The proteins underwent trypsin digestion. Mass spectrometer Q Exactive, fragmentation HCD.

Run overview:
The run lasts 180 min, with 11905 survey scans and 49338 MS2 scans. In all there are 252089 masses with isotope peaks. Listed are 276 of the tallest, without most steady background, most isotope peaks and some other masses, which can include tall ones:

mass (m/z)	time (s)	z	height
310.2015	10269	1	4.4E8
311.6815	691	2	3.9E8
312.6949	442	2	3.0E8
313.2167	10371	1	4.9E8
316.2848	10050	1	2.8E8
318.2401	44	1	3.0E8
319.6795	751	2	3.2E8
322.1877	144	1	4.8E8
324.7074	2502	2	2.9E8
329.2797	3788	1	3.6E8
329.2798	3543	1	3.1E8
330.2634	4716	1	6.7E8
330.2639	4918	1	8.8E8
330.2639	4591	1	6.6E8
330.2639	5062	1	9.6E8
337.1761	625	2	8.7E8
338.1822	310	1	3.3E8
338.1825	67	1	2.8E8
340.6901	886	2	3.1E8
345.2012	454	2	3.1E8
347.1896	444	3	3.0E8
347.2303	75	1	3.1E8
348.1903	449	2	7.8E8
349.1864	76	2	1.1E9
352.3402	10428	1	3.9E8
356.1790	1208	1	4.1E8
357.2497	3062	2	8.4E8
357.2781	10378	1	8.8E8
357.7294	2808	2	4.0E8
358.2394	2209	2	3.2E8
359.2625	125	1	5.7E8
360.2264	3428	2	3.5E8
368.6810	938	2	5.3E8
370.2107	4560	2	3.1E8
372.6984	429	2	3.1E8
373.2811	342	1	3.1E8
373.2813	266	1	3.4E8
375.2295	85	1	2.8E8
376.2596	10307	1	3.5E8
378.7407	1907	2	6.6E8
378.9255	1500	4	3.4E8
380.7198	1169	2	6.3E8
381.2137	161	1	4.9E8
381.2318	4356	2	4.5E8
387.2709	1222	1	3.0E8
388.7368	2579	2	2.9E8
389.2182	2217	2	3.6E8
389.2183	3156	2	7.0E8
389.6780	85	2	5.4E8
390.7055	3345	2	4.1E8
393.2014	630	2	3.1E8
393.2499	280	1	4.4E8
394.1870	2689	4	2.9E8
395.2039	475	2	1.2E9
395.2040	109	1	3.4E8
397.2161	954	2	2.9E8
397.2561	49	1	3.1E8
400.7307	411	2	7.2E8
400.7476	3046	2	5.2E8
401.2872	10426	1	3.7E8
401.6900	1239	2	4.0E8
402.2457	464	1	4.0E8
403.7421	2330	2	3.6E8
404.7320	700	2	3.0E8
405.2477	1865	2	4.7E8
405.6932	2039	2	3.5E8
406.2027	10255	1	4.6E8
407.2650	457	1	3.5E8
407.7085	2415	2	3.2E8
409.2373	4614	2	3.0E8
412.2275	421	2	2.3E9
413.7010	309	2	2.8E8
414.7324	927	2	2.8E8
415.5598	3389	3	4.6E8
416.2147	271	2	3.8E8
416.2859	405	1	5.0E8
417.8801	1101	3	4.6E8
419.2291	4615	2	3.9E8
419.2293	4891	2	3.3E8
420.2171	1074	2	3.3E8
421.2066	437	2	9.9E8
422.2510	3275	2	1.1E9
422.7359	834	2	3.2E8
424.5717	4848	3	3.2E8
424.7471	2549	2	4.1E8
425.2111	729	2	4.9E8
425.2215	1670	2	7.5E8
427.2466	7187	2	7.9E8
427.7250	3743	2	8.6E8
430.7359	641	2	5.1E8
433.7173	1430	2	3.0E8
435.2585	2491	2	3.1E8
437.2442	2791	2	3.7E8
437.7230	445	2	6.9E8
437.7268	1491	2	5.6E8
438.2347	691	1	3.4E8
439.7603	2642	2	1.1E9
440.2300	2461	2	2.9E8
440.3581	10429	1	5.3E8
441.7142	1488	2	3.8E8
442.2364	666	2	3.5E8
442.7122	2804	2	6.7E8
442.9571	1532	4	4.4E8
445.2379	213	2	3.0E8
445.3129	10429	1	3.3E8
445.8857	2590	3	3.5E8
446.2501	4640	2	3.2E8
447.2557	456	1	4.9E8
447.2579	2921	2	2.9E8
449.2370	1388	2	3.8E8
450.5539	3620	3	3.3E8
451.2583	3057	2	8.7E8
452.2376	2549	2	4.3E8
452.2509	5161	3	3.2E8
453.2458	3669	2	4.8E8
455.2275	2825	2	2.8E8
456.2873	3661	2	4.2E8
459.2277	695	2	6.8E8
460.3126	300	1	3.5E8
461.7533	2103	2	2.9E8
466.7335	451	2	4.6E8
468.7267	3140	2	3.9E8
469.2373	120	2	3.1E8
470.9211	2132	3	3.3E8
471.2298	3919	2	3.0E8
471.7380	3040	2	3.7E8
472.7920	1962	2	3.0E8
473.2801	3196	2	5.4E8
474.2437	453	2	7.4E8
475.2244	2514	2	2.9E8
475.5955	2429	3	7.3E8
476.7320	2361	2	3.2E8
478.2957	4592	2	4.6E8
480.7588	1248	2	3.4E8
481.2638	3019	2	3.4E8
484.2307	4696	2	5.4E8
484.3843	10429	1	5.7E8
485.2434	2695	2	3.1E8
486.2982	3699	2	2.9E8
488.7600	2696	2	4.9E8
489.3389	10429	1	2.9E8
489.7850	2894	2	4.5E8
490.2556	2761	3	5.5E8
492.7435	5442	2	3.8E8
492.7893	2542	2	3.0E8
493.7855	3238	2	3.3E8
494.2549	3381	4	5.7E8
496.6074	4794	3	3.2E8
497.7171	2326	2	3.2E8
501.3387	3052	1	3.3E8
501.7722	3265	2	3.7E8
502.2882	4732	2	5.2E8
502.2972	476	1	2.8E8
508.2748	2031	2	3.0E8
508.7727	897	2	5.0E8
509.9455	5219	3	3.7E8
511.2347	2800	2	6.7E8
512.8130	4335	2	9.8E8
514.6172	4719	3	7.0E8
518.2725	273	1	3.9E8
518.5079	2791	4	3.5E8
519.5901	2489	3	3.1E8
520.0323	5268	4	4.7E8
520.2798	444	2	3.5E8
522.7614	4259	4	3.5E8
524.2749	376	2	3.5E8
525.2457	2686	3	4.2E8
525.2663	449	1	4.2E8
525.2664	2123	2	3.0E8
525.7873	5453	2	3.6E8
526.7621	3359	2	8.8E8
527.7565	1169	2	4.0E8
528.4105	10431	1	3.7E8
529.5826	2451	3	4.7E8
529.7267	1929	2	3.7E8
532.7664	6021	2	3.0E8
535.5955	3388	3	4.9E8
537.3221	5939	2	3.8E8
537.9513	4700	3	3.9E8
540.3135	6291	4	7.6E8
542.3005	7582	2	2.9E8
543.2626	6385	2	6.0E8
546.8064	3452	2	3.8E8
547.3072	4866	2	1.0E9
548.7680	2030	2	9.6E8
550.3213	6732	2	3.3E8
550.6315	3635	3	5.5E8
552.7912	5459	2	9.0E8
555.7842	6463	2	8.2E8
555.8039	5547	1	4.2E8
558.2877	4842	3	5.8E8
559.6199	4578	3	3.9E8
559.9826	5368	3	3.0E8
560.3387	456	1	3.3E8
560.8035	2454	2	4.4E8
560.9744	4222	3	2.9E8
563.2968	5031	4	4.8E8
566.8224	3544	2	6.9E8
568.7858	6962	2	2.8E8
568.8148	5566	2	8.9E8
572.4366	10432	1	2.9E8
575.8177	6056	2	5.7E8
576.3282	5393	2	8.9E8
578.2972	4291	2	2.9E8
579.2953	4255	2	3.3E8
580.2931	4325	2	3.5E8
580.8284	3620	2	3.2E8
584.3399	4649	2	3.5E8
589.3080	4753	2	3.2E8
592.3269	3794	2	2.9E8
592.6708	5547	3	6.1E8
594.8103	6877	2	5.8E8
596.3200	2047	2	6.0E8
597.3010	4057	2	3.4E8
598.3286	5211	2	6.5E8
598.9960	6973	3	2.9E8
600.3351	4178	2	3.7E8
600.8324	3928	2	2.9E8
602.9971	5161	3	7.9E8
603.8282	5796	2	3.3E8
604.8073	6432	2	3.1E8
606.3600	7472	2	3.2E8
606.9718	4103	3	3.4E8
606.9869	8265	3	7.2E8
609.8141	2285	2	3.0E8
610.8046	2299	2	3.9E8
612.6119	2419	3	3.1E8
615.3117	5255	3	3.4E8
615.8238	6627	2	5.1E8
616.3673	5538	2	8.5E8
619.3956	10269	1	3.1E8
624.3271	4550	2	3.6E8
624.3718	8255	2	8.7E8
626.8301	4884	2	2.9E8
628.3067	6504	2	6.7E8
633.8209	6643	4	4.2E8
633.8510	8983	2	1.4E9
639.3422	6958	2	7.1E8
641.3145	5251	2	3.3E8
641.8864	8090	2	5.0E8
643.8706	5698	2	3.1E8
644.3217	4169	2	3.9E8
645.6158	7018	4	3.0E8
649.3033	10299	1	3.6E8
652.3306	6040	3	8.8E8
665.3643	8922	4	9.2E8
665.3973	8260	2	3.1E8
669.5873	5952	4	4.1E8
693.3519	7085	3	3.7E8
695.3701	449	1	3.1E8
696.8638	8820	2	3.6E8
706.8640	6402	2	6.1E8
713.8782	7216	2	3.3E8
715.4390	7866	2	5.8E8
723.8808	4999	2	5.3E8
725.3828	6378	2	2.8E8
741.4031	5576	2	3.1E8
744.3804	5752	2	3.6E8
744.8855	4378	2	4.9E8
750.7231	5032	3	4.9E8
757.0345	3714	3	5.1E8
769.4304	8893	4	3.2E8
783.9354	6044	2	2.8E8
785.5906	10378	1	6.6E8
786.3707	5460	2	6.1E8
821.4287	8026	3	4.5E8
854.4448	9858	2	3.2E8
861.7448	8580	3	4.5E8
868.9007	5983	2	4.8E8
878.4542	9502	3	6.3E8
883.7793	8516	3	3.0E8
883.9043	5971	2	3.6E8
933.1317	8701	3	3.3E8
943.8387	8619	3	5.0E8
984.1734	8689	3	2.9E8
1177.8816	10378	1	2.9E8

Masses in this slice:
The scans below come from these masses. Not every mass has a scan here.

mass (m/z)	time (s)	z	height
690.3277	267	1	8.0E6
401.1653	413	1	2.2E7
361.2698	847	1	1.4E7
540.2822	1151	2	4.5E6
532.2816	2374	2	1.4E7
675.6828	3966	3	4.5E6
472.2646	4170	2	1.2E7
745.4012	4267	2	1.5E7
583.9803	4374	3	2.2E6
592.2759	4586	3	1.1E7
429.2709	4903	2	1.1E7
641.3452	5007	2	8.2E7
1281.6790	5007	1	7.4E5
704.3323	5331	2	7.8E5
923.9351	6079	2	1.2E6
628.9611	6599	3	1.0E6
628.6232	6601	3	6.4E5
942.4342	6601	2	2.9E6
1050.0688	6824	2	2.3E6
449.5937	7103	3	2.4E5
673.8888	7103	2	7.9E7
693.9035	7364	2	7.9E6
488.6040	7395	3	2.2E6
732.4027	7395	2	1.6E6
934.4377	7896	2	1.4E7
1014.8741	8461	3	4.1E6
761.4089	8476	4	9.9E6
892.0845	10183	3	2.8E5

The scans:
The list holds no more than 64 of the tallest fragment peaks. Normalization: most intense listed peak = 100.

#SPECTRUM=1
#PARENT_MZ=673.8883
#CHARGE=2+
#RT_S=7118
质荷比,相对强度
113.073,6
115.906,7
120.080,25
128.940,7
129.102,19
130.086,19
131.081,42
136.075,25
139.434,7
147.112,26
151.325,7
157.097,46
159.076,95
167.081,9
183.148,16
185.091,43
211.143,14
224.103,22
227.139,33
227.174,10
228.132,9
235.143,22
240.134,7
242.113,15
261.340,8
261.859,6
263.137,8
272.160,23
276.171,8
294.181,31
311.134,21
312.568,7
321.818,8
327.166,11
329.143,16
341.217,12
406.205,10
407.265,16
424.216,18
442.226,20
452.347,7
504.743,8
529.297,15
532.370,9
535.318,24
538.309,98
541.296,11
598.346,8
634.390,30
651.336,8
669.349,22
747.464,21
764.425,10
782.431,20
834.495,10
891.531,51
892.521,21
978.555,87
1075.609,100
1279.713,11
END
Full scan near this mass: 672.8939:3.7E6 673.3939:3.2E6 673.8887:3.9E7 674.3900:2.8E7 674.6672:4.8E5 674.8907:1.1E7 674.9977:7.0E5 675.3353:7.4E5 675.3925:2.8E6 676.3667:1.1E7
Fragment ions: imm F (120.080), y1-H2O (129.102), y1-NH3 (130.086), a2 (131.081), y1 (147.112), internal-PS-CO (157.097), b2 (159.076), internal-PS-H2O (167.081), internal-LP-CO (183.148), internal-PS (185.091), internal-LP (211.143), internal-PSG-H2O (224.103), internal-VQ (228.132), internal-PSG (242.113), b3 (272.160), y2-H2O (276.171), y2 (294.181), internal-PSGS (329.143), internal-IVQ (341.217), y3 (407.265), internal-PSGSI (442.226), y10-H2O^2 (529.297), y4 (535.318), y10^2 (538.309), internal-PSGSIV (541.296), y5 (634.390), y6 (747.464), y7 (834.495), y8 (891.531), y9 (978.555), y10 (1075.609)
Interpretation: SALPSGSIVQLFK
Certainty: 0.99

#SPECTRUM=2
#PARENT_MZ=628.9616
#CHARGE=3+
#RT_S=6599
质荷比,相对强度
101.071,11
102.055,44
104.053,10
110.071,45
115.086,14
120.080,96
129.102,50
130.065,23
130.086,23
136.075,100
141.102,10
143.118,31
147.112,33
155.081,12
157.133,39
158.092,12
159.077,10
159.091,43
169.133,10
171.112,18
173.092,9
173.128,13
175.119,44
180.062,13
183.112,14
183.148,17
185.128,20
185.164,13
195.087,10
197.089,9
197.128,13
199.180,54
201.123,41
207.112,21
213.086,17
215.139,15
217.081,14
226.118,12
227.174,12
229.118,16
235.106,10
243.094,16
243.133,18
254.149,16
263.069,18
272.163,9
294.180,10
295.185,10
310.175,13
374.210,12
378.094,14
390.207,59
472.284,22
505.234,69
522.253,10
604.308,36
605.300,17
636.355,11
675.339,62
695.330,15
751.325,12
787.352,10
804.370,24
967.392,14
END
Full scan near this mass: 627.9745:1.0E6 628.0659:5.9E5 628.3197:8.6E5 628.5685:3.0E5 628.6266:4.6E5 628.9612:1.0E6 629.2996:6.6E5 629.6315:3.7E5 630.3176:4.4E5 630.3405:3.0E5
Fragment ions: imm E (102.055), imm M (104.053), imm F (120.080), y1-NH3 (158.092), y1 (175.119), a2 (199.180), b2 (227.174), b3 (374.210), internal-M[Oxidation]DD (378.094), y3 (390.207), y4 (505.234), y5 (604.308), y6 (675.339), b6 (751.325), y7-NH3 (787.352), y7 (804.370), b8 (967.392)
Interpretation: LIM[Oxidation]DDFTDLEAVDTNR as its M+1 isotope
Certainty: 0.99

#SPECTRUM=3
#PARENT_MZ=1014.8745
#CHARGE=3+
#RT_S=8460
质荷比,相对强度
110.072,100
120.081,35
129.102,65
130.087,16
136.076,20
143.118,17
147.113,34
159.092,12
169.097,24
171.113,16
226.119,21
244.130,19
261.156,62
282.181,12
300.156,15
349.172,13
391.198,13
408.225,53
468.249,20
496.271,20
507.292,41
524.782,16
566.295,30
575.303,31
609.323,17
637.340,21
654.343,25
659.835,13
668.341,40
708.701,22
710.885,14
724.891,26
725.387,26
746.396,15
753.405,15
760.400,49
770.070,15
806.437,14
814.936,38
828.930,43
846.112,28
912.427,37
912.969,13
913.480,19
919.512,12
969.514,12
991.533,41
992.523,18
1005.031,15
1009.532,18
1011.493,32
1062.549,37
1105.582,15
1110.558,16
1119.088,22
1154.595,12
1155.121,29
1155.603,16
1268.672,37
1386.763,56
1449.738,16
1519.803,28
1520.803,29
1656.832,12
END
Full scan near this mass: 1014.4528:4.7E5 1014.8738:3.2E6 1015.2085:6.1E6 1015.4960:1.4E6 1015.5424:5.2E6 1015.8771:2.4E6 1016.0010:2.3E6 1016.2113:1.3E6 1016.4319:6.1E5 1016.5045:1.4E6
Fragment ions: imm H (110.072), imm F (120.081), y1-H2O (129.102), y1-NH3 (130.087), y1 (147.113), imm W (159.092), internal-PA (169.097), y2-NH3 (244.130), y2 (261.156), internal-PAI (282.181), internal-IAD (300.156), y3-NH3 (391.198), y3 (408.225), b9^2 (496.271), y4 (507.292), b10^2 (524.782), b11-H2O^2 (566.295), b11^2 (575.303), b12-NH3^2 (659.835), b12^2 (668.341), b13^2 (724.891), b13^2 isotope (725.387), y14-H2O^2 (753.405), b14^2 (760.400), y7 (806.437), b15^2 (828.930), b17^2 (912.969), y8 (919.512), b18^2 (969.514), b9 (991.533), b19^2 (1005.031), b20^2 (1062.549), y10 (1105.582), b21^2 (1119.088), b22^2 (1154.595), b24^2 (1268.672), y13 (1386.763), b14 (1519.803), b14 isotope (1520.803), b15 (1656.832)
Interpretation: LREVLAGHDGTWIAHPAIADIALDVFNK
Certainty: 0.99

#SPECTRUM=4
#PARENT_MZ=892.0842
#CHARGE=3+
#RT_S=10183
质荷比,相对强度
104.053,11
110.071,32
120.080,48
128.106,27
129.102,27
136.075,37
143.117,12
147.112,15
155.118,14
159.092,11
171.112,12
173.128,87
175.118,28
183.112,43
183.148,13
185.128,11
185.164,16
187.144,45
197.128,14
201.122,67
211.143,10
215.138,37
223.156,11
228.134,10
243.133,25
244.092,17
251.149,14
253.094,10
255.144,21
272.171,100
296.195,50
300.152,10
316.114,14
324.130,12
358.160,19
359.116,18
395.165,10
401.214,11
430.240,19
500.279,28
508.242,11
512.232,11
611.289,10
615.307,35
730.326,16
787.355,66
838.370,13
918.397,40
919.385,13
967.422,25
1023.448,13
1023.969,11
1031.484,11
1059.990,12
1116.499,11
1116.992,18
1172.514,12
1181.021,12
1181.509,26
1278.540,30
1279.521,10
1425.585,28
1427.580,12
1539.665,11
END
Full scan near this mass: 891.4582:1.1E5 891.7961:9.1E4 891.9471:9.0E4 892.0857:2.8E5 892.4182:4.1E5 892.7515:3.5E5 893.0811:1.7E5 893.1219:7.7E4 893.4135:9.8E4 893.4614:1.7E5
Fragment ions: imm M (104.053), imm H (110.071), imm F (120.080), a2 (173.128), y1 (175.118), b2-H2O (183.112), internal-AI (185.128), internal-TI-CO (187.144), internal-TI-H2O (197.128), b2 (201.122), internal-TI (215.138), internal-HL-CO (223.156), internal-IE (243.133), internal-HL (251.149), internal-DH (253.094), y2-NH3 (255.144), y2 (272.171), b3-H2O (296.195), internal-DAI (300.152), internal-EDA (316.114), internal-ADH (324.130), internal-IED (358.160), internal-AADH (395.165), y3 (401.214), y4 (500.279), y5 (615.307), y6 (730.326), y7 (787.355), y14^2 (838.370), y8 (918.397), y9 (1031.484), y20^2 (1116.499), y20^2 isotope (1116.992), y21-NH3^2 (1172.514), y21^2 (1181.021), y11 (1278.540)
Interpretation: VTIEDAIAADHLFSC[Carbamidomethyl]LMGDDVEPR
Certainty: 0.99

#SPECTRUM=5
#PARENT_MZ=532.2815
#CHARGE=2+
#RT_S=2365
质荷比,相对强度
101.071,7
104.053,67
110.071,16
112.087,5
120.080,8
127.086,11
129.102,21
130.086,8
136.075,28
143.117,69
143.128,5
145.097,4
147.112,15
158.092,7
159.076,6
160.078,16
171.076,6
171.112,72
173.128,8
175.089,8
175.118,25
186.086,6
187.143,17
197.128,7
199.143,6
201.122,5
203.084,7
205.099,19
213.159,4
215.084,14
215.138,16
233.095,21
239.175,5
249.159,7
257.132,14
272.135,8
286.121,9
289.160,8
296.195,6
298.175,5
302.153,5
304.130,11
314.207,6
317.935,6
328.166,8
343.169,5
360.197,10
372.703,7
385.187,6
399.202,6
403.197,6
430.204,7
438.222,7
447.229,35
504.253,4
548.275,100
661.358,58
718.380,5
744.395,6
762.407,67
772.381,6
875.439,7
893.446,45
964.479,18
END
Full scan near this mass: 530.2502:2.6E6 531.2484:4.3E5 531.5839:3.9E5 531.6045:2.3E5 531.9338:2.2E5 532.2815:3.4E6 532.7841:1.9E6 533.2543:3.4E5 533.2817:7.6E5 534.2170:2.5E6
Fragment ions: imm M (104.053), imm R-NH3 (112.087), a2 (143.117), y1-NH3 (158.092), internal-SA (159.076), b2 (171.112), internal-AM-CO (175.089), y1 (175.118), internal-AN (186.086), internal-TL-CO (187.143), internal-TL-H2O (197.128), internal-AM (203.084), internal-MT-CO (205.099), internal-MT-H2O (215.084), internal-TL (215.138), internal-MT (233.095), y2-NH3 (272.135), internal-AMT-H2O (286.121), y2 (289.160), b3 (302.153), internal-AMT (304.130), y3-NH3 (343.169), y3 (360.197), y7-H2O^2 (372.703), b4-H2O (385.187), b4 (403.197), y4-NH3 (430.204), y8-H2O^2 (438.222), y4 (447.229), y5 (548.275), y6 (661.358), y7-H2O (744.395), y7 (762.407), y8-H2O (875.439), y8 (893.446), y9 (964.479)
Interpretation: VAMTLTSANR
Certainty: 0.99

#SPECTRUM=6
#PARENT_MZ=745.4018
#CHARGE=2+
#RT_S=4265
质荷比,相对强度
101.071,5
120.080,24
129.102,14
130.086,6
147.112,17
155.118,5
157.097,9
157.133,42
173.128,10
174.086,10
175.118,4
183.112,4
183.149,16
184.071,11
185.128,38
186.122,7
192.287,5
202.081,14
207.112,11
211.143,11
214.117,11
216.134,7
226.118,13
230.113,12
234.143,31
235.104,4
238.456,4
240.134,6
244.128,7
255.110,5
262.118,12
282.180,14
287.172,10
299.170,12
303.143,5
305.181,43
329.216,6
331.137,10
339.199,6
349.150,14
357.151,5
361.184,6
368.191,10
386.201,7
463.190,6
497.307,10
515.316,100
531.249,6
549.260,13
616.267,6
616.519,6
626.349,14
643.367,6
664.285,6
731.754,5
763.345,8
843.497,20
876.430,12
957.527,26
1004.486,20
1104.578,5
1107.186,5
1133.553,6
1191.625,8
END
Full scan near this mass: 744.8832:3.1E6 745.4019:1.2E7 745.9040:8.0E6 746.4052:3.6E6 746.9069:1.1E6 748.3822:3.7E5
Fragment ions: imm Q (101.071), imm F (120.080), y1-H2O (129.102), y1-NH3 (130.086), y1 (147.112), a2 (157.133), internal-NS-CO (174.086), internal-PI-CO (183.149), internal-NS-H2O (184.071), b2 (185.128), internal-NV-CO (186.122), internal-NS (202.081), internal-SF-CO (207.112), internal-PI (211.143), internal-NV (214.117), y2-H2O (216.134), internal-QP (226.118), internal-TQ (230.113), y2 (234.143), internal-SF (235.104), internal-FN (262.118), internal-PIA (282.180), y3-H2O (287.172), b3 (299.170), y3 (305.181), internal-NSF-H2O (331.137), internal-QPI (339.199), internal-NSF (349.150), internal-FNV (361.184), b4-H2O (368.191), b4 (386.201), internal-NSFN (463.190), y5-H2O (497.307), y5 (515.316), y6-NH3 (626.349), y6 (643.367), y8 (843.497), y9 (957.527), y11 (1191.625)
Interpretation: IANSFNVTQPIASK
Certainty: 0.99

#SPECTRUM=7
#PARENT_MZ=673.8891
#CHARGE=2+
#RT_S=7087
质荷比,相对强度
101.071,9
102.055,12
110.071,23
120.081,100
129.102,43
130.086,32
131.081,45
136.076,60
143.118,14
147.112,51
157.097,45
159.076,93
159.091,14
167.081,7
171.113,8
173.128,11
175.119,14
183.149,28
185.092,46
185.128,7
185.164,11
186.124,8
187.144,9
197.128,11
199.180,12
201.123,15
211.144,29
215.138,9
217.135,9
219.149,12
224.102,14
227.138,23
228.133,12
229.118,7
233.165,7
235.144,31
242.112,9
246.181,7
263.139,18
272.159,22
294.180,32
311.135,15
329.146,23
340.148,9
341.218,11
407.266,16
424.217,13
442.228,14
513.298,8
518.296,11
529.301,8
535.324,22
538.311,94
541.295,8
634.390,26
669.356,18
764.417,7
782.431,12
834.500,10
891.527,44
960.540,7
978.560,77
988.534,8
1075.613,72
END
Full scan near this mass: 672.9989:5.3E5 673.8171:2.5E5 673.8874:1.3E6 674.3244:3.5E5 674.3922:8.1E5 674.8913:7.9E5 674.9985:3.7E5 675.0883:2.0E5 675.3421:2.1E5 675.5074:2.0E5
The same precursor as scan 1. Recurring here: scan 1's y3, y4, y5, y7, y8, y9, y10 and y10^2.
Fragment ions: imm Q (101.071), imm F (120.081), y1-H2O (129.102), y1-NH3 (130.086), a2 (131.081), y1 (147.112), internal-PS-CO (157.097), b2 (159.076), internal-PS-H2O (167.081), internal-SI-CO (173.128), internal-LP-CO (183.149), internal-PS (185.092), internal-AL (185.128), internal-SI (201.123), internal-LP (211.144), internal-PSG-H2O (224.102), internal-VQ (228.133), internal-PSG (242.112), b3 (272.159), y2 (294.180), internal-PSGS (329.146), internal-IVQ (341.218), y3 (407.266), internal-PSGSI (442.228), y4-NH3 (518.296), y10-H2O^2 (529.301), y4 (535.324), y10^2 (538.311), internal-PSGSIV (541.295), y5 (634.390), y7 (834.500), y8 (891.527), y9-H2O (960.540), y9 (978.560), y10 (1075.613)
Interpretation: SALPSGSIVQLFK
Certainty: 0.99

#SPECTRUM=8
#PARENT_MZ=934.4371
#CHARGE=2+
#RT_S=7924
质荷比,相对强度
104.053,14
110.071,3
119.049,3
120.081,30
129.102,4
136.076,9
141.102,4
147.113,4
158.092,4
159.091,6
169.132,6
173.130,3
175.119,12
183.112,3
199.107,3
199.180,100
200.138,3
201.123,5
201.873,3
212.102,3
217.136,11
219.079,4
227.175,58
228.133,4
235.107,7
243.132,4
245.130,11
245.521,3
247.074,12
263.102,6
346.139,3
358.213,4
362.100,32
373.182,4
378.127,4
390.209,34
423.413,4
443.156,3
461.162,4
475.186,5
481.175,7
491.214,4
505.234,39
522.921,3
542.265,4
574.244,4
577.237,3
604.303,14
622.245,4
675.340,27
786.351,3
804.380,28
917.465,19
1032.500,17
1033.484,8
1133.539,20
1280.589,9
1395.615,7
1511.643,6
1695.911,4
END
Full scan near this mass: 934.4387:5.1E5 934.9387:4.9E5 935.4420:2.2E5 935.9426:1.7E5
Fragment ions: imm M (104.053), imm F (120.081), y1-NH3 (158.092), y1 (175.119), a2 (199.180), internal-IM-CO (217.136), internal-MD-CO (219.079), b2 (227.175), internal-DF-CO (235.107), internal-LE (243.132), internal-IM (245.130), internal-MD (247.074), internal-DF (263.102), b3 (358.213), internal-MDD (362.100), y3-NH3 (373.182), internal-DDF (378.127), y3 (390.209), internal-IMDD (475.186), y4 (505.234), y5 (604.303), y6 (675.340), y7 (804.380), y8 (917.465), y9 (1032.500), y10 (1133.539)
Interpretation: LIMDDFTDLEAVDTNR
Certainty: 0.99

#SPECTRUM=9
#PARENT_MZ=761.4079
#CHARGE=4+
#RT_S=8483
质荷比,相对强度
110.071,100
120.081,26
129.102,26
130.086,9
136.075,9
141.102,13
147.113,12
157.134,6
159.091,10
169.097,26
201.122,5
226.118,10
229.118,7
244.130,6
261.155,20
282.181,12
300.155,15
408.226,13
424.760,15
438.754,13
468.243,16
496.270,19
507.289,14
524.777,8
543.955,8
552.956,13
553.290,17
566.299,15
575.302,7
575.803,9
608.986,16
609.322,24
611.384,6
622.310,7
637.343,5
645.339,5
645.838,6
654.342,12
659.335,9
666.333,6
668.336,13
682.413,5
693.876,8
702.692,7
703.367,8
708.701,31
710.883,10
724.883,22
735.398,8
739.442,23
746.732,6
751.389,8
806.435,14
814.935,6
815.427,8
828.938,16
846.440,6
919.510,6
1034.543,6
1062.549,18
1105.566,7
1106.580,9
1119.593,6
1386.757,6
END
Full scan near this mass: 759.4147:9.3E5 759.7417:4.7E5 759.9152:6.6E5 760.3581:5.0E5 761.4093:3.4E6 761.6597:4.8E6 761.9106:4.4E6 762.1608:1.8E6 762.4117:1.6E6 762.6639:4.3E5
Same neutral mass as scan 3, in a different charge state and at about the same time. Recurring here: scan 3's b20^2, y1, y2, y3, y4, y7, y8 and y13.
Fragment ions: imm H (110.071), imm F (120.081), y1-H2O (129.102), y1-NH3 (130.086), internal-PA-CO (141.102), y1 (147.113), imm W (159.091), internal-PA (169.097), internal-EV-CO (201.122), internal-EV (229.118), y2-NH3 (244.130), y2 (261.155), internal-PAI (282.181), internal-IAD (300.155), y3 (408.226), b8^2 (438.754), internal-PAIAD (468.243), b9^2 (496.270), y4 (507.289), b10^2 (524.777), b15^3 (552.956), y10^2 (553.290), b11-H2O^2 (566.299), b11^2 (575.302), b11^2 isotope (575.803), b17^3 (608.986), b17^3 isotope (609.322), b5 (611.384), y5 (622.310), b12-H2O^2 (659.335), b12^2 (668.336), b6 (682.413), y13^2 (693.876), b20^3 (708.701), b13^2 (724.883), y6 (735.398), b7 (739.442), b14-H2O^2 (751.389), y7 (806.435), b15^2 (828.938), y8 (919.510), y9 (1034.543), b20^2 (1062.549), y13 (1386.757)
Interpretation: LREVLAGHDGTWIAHPAIADIALDVFNK
Certainty: 0.99

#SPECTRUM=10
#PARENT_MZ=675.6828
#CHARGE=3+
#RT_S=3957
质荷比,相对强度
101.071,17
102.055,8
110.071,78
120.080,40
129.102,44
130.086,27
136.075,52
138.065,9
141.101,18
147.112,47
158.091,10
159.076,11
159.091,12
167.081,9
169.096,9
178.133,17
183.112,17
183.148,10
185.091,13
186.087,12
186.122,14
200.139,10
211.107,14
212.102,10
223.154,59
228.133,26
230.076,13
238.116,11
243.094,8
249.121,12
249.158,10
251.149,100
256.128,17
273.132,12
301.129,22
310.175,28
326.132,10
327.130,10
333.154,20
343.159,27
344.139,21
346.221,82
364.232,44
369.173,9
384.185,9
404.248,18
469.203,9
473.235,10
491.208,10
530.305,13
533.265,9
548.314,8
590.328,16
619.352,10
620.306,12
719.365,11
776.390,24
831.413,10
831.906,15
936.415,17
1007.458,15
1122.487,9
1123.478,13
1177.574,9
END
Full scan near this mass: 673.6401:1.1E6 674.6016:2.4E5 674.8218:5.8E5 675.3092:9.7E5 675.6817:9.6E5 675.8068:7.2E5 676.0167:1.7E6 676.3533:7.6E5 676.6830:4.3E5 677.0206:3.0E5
Fragment ions: imm Q (101.071), imm E (102.055), imm H (110.071), imm F (120.080), y1-H2O (129.102), y1-NH3 (130.086), imm Y (136.075), y1 (147.112), internal-SA (159.076), internal-PS-H2O (167.081), internal-PS (185.091), a2 (223.154), internal-PSA-H2O (238.116), b2 (251.149), internal-PSA (256.128), y2 (310.175), internal-YY (327.130), b3-H2O (346.221), b3 (364.232), internal-PSAQ (384.185), y3 (473.235), b5-H2O (530.305), b5 (548.314), b6 (619.352), y4 (620.306), y5 (719.365), y14^2 (831.413), y9 (1177.574)
Interpretation: HLIPSAQTGESK[Carbamidomethyl]VFYYK
Certainty: 0.65

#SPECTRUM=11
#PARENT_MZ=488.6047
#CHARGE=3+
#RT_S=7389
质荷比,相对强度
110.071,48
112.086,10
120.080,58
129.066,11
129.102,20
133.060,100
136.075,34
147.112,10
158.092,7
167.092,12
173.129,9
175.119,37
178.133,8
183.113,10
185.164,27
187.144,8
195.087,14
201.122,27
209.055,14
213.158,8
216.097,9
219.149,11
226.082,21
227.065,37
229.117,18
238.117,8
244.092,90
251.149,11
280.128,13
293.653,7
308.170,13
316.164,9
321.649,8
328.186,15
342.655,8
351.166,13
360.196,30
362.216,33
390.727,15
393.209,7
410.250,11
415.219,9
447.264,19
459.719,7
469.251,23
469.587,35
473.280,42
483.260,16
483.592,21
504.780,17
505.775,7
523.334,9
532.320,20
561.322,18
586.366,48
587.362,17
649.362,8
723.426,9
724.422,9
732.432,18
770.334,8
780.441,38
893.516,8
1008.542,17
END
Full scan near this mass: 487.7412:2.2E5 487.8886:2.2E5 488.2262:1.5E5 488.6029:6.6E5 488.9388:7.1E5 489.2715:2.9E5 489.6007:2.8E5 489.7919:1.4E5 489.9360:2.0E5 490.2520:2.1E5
Fragment ions: imm H (110.071), imm R-NH3 (112.086), y1-NH3 (158.092), internal-GH-CO (167.092), y1 (175.119), internal-VI-CO (185.164), internal-GH (195.087), internal-ID-CO (201.122), internal-VI (213.158), a2 (216.097), b2-H2O (226.082), b2-NH3 (227.065), internal-ID (229.117), b2 (244.092), internal-HL (251.149), internal-LGH (308.170), internal-VID (328.186), y3 (360.196), y6^2 (362.216), y7^2 (390.727), y8^2 (447.264), y4 (473.280), y9^2 (504.780), y10^2 (561.322), y5 (586.366), y6 (723.426), y7 (780.441), y8 (893.516), y9 (1008.542)
Interpretation: DQVIDLGHLLGQR
Certainty: 0.99

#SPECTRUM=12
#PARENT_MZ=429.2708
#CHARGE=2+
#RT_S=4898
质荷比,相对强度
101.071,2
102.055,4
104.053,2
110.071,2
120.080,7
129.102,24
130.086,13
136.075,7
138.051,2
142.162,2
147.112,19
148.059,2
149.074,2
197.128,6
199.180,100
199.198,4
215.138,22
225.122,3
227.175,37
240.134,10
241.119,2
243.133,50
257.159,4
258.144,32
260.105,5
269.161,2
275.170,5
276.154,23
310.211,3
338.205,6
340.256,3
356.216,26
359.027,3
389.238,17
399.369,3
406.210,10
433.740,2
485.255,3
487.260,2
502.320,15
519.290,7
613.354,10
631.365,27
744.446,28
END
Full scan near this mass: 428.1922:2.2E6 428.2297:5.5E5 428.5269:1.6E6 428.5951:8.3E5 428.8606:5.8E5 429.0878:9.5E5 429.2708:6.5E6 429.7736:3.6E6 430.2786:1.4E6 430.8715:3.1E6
Fragment ions: imm E (102.055), y1-H2O (129.102), y1-NH3 (130.086), y1 (147.112), a2 (199.180), internal-LE-CO (215.138), internal-LE-H2O (225.122), b2 (227.175), internal-LE (243.133), y2-H2O (258.144), y2 (276.154), b3-H2O (338.205), b3 (356.216), y3 (389.238), internal-ELLE (485.255), y4 (502.320), y5-H2O (613.354), y5 (631.365), y6 (744.446)
Interpretation: ILELLEK
Certainty: 0.65
Could also be: LIELLEK (0.30)
The sequence fits with Ile and with Leu.

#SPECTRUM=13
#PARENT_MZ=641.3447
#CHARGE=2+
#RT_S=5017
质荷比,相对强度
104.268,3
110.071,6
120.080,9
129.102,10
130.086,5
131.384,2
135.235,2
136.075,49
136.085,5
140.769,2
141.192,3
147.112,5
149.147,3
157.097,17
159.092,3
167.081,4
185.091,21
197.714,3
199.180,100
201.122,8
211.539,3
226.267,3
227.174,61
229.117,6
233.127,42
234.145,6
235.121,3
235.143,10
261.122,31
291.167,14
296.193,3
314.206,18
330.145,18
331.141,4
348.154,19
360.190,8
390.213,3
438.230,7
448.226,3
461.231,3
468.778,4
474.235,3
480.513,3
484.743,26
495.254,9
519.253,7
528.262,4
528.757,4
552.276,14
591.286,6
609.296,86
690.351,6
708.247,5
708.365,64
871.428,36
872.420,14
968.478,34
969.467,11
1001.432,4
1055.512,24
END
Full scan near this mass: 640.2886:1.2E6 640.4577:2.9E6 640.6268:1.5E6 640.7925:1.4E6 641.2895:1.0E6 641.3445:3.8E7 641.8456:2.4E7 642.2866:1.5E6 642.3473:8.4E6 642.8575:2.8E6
Fragment ions: imm F (120.080), y1-H2O (129.102), y1-NH3 (130.086), imm Y (136.075), y1 (147.112), internal-VG (157.097), internal-SP-H2O (167.081), internal-SP (185.091), a2 (199.180), internal-LS (201.122), b2 (227.174), internal-PY-CO (233.127), y2 (234.145), internal-PY (261.122), y3 (291.167), b3-H2O (296.193), b3 (314.206), internal-SPY-H2O (330.145), internal-SPY (348.154), internal-PYV (360.190), y4 (438.230), internal-PYVGG (474.235), y10^2 (484.743), y5 (495.254), y11-H2O^2 (519.253), y11^2 (528.262), y6 (552.276), y7-H2O (591.286), y7 (609.296), y8-H2O (690.351), y8 (708.365), y9 (871.428), y10 (968.478), y11 (1055.512)
Interpretation: LLSPYVGGGFGSK
Certainty: 0.99

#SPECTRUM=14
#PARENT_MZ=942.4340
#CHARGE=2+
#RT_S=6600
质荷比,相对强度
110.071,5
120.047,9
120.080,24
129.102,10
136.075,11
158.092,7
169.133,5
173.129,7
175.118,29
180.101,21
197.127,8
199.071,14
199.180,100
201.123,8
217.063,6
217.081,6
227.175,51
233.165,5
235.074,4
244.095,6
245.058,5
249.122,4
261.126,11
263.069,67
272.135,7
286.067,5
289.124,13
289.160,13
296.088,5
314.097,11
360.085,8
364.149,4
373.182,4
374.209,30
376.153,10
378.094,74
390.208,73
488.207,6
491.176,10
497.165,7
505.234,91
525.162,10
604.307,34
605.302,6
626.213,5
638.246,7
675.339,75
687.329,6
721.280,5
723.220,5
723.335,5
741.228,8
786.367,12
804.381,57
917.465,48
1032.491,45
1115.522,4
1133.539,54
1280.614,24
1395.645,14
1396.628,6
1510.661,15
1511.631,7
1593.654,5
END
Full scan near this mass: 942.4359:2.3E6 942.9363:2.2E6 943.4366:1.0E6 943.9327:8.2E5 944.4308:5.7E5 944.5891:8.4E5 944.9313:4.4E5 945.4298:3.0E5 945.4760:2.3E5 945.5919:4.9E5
Against scan 8, this peptide measures about 15.99 Da heavier. Shared peaks include scan 8's y3, y4, y5, y6, y7, y8, y9 and y10. Shifted by that mass: that scan's b3 to 374.209.
Fragment ions: imm F (120.080), y1-NH3 (158.092), y1 (175.118), internal-TD-H2O (199.071), a2 (199.180), internal-TD (217.081), b2 (227.175), internal-M[Oxidation]D-CO (235.074), internal-FT (249.122), internal-IM[Oxidation] (261.126), internal-M[Oxidation]D (263.069), y2-NH3 (272.135), y2 (289.160), internal-DFT (364.149), y3-NH3 (373.182), b3 (374.209), internal-IM[Oxidation]D (376.153), internal-M[Oxidation]DD (378.094), y3 (390.208), y4-NH3 (488.207), internal-IM[Oxidation]DD (491.176), y4 (505.234), internal-M[Oxidation]DDF (525.162), y5 (604.307), y6 (675.339), b6-CH4SO (687.329), y7-H2O (786.367), y7 (804.381), y8 (917.465), y9 (1032.491), y10-H2O (1115.522), y10 (1133.539), y11 (1280.614), y12 (1395.645), y13 (1510.661)
Interpretation: LIM[Oxidation]DDFTDLEAVDTNR
Certainty: 0.99

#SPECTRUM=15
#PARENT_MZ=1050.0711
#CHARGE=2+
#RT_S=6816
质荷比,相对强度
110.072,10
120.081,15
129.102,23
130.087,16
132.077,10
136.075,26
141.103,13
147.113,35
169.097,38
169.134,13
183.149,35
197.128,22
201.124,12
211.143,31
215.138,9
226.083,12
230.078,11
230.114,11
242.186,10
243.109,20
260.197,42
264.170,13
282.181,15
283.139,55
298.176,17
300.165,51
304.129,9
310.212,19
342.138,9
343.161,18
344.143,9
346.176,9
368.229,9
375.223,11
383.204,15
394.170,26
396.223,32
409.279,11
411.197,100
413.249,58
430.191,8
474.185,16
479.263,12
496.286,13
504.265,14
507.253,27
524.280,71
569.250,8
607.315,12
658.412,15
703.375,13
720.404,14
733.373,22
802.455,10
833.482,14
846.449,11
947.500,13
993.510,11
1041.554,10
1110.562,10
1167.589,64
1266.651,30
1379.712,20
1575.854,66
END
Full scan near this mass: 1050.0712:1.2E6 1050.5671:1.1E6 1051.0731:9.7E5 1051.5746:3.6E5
Fragment ions: y1-H2O (129.102), y1-NH3 (130.087), imm Y (136.075), internal-PA-CO (141.103), y1 (147.113), internal-PA (169.097), internal-PV-CO (169.134), a2 (183.149), internal-PV (197.128), b2 (211.143), internal-TL (215.138), internal-TQ (230.114), y2-H2O (242.186), internal-NQ (243.109), y2 (260.197), b3-H2O (264.170), b3 (282.181), internal-PAN (283.139), internal-PVL (310.212), a4 (368.229), y3 (375.223), b4 (396.223), internal-PVLV (409.279), internal-PANQ (411.197), internal-TQED (474.185), a5 (496.286), y4 (504.265), b5-NH3 (507.253), b5 (524.280), internal-PANQPV (607.315), b7-NH3 (703.375), b7 (720.404), y6 (733.373), b8 (833.482), y7 (846.449), y8 (947.500), precursor-NH3^2 (1041.554), y9 (1110.562), y10 (1167.589), y11 (1266.651), y14 (1575.854)
Interpretation: IPANQPVLVGYTLTQEDIK
Certainty: 0.50
Could also be: IPANQPVLVGYTLTQEDLK (0.50)
The sequence fits with Ile and with Leu.

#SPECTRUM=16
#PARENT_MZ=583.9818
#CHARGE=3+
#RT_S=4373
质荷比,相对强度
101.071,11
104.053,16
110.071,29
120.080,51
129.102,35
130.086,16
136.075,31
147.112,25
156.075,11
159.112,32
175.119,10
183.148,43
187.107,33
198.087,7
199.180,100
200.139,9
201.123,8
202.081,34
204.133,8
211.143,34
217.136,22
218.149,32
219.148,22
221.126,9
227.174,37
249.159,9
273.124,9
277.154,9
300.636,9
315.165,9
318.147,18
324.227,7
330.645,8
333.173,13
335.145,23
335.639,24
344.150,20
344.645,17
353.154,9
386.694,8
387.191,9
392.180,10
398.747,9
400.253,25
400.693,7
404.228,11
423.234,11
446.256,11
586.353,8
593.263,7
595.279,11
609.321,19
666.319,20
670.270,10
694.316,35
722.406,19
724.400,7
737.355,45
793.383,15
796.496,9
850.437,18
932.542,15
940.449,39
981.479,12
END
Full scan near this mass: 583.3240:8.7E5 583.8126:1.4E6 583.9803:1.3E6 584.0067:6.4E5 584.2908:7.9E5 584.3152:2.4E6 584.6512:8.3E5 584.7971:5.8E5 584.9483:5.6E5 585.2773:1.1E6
Fragment ions: a1 (101.071), imm H (110.071), y1-H2O (129.102), y1-NH3 (130.086), imm Y (136.075), y1 (147.112), b2-H2O (198.087), y2-H2O (200.139), y2-NH3 (201.123), y2 (218.149), b5-H2O^2 (300.636), y3-H2O (315.165), internal-LPL (324.227), y3 (333.173), b3-H2O (335.145), b6-H2O^2 (344.150), b6-NH3^2 (344.645), b3 (353.154), internal-YLD (392.180), b7-H2O^2 (400.693), y4 (446.256), y5 (609.321), y6 (722.406), y8 (932.542)
Interpretation: QSHHQSLPLIYLDAK
Certainty: 0.99

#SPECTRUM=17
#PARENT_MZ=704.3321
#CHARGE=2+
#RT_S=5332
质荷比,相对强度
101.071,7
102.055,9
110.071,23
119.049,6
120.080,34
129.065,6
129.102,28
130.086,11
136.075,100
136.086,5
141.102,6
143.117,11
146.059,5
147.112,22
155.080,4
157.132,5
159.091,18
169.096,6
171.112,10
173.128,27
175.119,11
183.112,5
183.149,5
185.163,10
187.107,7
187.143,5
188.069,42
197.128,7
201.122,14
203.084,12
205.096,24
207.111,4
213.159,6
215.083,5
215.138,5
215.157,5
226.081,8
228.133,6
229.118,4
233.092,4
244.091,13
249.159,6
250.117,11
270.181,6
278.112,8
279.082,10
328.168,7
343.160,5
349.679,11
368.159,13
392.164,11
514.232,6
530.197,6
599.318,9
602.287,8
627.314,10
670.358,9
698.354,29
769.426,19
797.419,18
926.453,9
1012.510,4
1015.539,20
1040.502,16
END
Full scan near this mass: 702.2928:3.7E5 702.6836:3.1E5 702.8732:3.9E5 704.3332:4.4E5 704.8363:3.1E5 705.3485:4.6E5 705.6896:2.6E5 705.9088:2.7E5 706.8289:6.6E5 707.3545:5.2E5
Fragment ions: imm E (102.055), imm Y (136.075), imm W (159.091), y1 (205.096), internal-GEG-H2O (226.081), internal-GEG (244.091), internal-VEN (343.160), b7^2 (349.679), y2 (368.159), b5 (514.232), a6 (599.318), b11^2 (602.287), b6 (627.314), a7 (670.358), b7 (698.354), a8 (769.426), b8 (797.419), b9 (926.453), a10 (1012.510), b10 (1040.502)
Interpretation: RGEGNIAVENYW
Certainty: 0.99

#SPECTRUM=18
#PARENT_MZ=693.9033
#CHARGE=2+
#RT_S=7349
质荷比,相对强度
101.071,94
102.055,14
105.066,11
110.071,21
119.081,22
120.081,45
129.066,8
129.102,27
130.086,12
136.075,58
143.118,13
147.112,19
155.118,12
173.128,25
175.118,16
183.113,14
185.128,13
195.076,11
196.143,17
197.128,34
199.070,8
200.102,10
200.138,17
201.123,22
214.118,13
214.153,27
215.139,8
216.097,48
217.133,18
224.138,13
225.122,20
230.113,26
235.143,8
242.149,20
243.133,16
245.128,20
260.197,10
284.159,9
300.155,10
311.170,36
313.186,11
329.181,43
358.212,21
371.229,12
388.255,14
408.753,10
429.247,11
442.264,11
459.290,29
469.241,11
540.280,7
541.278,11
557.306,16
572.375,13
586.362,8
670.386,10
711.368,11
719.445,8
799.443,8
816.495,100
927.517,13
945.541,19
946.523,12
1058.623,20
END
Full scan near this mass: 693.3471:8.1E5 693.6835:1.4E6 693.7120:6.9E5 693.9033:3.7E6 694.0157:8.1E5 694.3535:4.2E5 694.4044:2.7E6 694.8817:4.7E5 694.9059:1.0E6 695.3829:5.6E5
Fragment ions: imm Q (101.071), imm E (102.055), imm F (120.081), y1-H2O (129.102), y1-NH3 (130.086), y1 (147.112), a2 (173.128), b2-H2O (183.113), b2 (201.123), y2 (260.197), b3-H2O (311.170), internal-LAQ (313.186), b3 (329.181), internal-PFL (358.212), y3-NH3 (371.229), y3 (388.255), y7^2 (408.753), internal-PFLA (429.247), b4 (442.264), y4 (459.290), internal-PFLAQ (557.306), y5 (572.375), internal-PFLAQL (670.386), y6 (719.445), y7 (816.495), y8 (945.541), y9 (1058.623)
Interpretation: LSQLEPFLAQLK
Certainty: 0.99

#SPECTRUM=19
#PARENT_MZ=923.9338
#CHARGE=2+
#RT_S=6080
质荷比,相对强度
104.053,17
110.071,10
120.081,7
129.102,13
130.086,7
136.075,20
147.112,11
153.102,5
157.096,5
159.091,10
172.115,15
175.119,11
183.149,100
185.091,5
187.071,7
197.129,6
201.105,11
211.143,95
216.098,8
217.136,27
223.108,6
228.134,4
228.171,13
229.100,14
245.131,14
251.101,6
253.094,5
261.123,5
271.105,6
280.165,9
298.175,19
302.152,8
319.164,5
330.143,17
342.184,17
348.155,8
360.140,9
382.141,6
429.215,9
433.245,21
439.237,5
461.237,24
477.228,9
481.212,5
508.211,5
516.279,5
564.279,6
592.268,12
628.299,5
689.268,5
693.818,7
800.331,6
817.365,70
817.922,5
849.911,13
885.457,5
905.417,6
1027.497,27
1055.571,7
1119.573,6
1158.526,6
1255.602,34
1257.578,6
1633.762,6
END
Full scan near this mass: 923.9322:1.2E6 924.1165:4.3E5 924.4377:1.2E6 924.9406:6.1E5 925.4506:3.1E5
Fragment ions: imm M (104.053), y1-H2O (129.102), y1-NH3 (130.086), imm Y (136.075), y1 (147.112), a2 (223.108), b2 (251.101), internal-SPI-H2O (280.165), internal-SPI (298.175), b3-H2O (330.143), internal-PIM (342.184), b3 (348.155), internal-MPM (360.140), internal-SPIM (429.215), a4 (433.245), internal-PIMP (439.237), b4 (461.237), y4 (477.228), a5 (564.279), b5 (592.268), y11^2 (628.299), y12^2 (693.818), y7-NH3 (800.331), y7 (817.365), y9 (1027.497), y10 (1158.526), b11 (1255.602)
Interpretation: YSPIMPMPIPQDNSEK
Certainty: 0.99

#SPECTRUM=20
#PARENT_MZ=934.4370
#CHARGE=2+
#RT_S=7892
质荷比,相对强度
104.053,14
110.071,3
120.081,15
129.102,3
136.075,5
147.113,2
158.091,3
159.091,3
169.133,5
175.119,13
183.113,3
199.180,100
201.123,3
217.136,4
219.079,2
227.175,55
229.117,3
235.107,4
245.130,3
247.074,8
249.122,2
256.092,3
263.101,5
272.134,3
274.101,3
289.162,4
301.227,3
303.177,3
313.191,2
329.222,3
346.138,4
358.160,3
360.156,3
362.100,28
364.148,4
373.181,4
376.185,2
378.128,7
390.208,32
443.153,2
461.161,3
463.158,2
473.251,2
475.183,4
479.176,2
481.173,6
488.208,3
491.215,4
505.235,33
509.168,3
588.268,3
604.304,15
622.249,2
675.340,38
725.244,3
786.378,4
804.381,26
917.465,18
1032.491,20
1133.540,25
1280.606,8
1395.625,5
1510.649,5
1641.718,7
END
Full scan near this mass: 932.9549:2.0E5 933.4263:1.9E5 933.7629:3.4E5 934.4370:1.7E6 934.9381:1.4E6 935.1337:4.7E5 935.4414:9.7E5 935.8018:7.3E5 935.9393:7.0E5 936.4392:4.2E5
Same precursor as scan 8. Shared peaks include scan 8's y3, y4, y5, y6, y7, y8, y9 and y10.
Fragment ions: imm M (104.053), imm F (120.081), y1-NH3 (158.091), y1 (175.119), a2 (199.180), internal-DL-CO (201.123), internal-IM-CO (217.136), internal-MD-CO (219.079), b2 (227.175), internal-DL (229.117), internal-DF-CO (235.107), internal-IM (245.130), internal-MD (247.074), internal-FT (249.122), internal-DF (263.101), y2-NH3 (272.134), y2 (289.162), internal-DFT-H2O (346.138), internal-DLE (358.160), internal-IMD (360.156), internal-MDD (362.100), internal-DFT (364.148), y3-NH3 (373.181), internal-DDF (378.128), y3 (390.208), internal-IMDD (475.183), internal-DDFT (479.176), y4-NH3 (488.208), y4 (505.235), internal-MDDF (509.168), b5 (588.268), y5 (604.304), y6 (675.340), y7-H2O (786.378), y7 (804.381), y8 (917.465), y9 (1032.491), y10 (1133.540), y11 (1280.606), y12 (1395.625), y13 (1510.649)
Interpretation: LIMDDFTDLEAVDTNR
Certainty: 0.99

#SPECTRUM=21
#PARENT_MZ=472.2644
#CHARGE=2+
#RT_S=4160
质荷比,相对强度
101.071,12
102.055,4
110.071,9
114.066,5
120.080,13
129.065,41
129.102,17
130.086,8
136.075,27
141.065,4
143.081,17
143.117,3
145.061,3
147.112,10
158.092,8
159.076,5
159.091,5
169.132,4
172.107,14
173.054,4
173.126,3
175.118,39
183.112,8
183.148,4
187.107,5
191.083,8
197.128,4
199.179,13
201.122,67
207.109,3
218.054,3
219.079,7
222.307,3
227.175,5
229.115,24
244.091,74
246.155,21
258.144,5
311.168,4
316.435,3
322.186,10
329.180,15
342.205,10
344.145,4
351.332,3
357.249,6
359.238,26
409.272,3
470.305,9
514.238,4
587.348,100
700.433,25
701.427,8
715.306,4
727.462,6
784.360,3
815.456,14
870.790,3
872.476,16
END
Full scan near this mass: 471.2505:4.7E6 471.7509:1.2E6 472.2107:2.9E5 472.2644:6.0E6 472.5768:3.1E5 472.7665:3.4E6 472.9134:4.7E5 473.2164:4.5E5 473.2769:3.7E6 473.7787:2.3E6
Fragment ions: a2 (101.071), b2 (129.065), internal-GD-CO (145.061), y1-NH3 (158.092), internal-GD (173.054), y1 (175.118), internal-LL-CO (199.179), internal-LL (227.175), b3 (244.091), y2 (246.155), y6-NH3^2 (342.205), internal-DID (344.145), y3 (359.238), y5 (587.348), y6 (700.433), y7 (815.456), y8 (872.476)
Interpretation: AGDIDLLAR
Certainty: 0.99

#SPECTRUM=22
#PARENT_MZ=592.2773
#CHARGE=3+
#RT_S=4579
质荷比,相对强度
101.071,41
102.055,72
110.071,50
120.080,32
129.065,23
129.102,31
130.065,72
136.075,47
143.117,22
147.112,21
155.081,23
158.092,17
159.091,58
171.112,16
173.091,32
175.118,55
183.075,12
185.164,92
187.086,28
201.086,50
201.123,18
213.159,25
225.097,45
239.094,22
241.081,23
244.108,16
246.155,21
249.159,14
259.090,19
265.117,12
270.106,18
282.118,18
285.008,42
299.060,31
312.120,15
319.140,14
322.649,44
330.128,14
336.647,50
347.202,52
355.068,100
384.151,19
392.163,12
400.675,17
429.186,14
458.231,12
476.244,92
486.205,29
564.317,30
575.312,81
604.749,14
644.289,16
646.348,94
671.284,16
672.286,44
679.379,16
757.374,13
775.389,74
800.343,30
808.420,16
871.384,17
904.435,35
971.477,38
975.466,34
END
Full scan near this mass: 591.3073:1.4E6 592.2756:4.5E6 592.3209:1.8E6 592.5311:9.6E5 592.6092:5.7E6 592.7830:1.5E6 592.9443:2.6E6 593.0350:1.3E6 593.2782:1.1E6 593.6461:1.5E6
Fragment ions: imm Q (101.071), imm E (102.055), imm H (110.071), imm F (120.080), internal-AV-CO (143.117), internal-TA-H2O (155.081), y1-NH3 (158.092), imm W (159.091), internal-AV (171.112), internal-TA (173.091), y1 (175.118), internal-AE-H2O (183.075), internal-AE (201.086), b2 (225.097), internal-EE-H2O (241.081), internal-GW (244.108), y2 (246.155), internal-EE (259.090), b3 (282.118), internal-AEE-H2O (312.120), internal-AEE (330.128), b6^2 (336.647), y3 (347.202), b7-NH3^2 (392.163), b7^2 (400.675), b4 (429.186), y4-H2O (458.231), y4 (476.244), b5 (486.205), y5 (575.312), a6 (644.289), y6 (646.348), b6 (672.286), y7-H2O (757.374), y7 (775.389), b7 (800.343), b8 (871.384), y8 (904.435), y9 (975.466)
Interpretation: SHGFGWQAEEAVETAR
Certainty: 0.99

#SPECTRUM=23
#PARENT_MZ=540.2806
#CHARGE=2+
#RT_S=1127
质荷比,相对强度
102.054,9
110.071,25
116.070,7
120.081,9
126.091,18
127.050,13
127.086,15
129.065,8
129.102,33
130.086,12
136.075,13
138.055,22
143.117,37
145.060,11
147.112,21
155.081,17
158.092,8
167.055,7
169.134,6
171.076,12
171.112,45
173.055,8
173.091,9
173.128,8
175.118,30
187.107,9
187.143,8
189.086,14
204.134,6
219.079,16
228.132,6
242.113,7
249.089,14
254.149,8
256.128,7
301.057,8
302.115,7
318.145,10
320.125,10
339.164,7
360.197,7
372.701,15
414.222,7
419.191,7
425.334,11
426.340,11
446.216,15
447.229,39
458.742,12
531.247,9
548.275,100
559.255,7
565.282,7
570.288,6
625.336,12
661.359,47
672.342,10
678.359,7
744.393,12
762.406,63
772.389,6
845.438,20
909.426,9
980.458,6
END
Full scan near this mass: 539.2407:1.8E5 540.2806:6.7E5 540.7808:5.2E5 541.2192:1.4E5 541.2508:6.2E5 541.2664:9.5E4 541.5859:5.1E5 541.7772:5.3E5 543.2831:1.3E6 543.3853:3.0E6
Relative to scan 5, this peptide measures about 16.00 Da heavier. The peaks in common include scan 5's b2, y1, y3, y4, y5, y6 and y7. Shifted by that mass: scan 5's b3 to 318.145, b4 to 419.191.
Fragment ions: a2 (143.117), y1-NH3 (158.092), internal-TS-H2O (171.076), b2 (171.112), y1 (175.118), internal-TS (189.086), internal-AM[Oxidation] (219.079), internal-M[Oxidation]T (249.089), b3-CH4SO (254.149), internal-AM[Oxidation]T-H2O (302.115), b3 (318.145), internal-AM[Oxidation]T (320.125), y3 (360.197), y7-H2O^2 (372.701), b4 (419.191), y8-H2O^2 (446.216), y4 (447.229), y5-NH3 (531.247), y5 (548.275), y6 (661.359), y7-H2O (744.393), y7 (762.406), y8-CH4SO (845.438)
Interpretation: VAM[Oxidation]TLTSANR
Certainty: 0.99

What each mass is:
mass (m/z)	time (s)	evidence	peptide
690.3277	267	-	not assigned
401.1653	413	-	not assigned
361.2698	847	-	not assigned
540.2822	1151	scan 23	VAM[Oxidation]TLTSANR
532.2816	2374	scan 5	VAMTLTSANR
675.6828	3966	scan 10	HLIPSAQTGESK[Carbamidomethyl]VFYYK (uncertain)
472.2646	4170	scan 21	AGDIDLLAR
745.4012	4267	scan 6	IANSFNVTQPIASK
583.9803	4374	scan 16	QSHHQSLPLIYLDAK
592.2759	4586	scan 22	SHGFGWQAEEAVETAR
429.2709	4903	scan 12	ILELLEK (I or L uncertain)
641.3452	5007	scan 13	LLSPYVGGGFGSK
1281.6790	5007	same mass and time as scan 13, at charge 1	LLSPYVGGGFGSK
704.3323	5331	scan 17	RGEGNIAVENYW
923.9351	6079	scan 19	YSPIMPMPIPQDNSEK
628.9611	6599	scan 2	LIM[Oxidation]DDFTDLEAVDTNR as its M+1 isotope
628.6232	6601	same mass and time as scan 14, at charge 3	LIM[Oxidation]DDFTDLEAVDTNR
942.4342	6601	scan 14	LIM[Oxidation]DDFTDLEAVDTNR
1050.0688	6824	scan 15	IPANQPVLVGYTLTQEDIK (I or L uncertain)
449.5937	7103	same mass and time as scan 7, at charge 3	SALPSGSIVQLFK
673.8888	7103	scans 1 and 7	SALPSGSIVQLFK
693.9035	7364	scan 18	LSQLEPFLAQLK
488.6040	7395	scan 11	DQVIDLGHLLGQR
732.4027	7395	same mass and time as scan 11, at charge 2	DQVIDLGHLLGQR
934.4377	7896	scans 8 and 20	LIMDDFTDLEAVDTNR
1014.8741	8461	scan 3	LREVLAGHDGTWIAHPAIADIALDVFNK
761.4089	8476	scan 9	LREVLAGHDGTWIAHPAIADIALDVFNK
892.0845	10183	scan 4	VTIEDAIAADHLFSC[Carbamidomethyl]LMGDDVEPR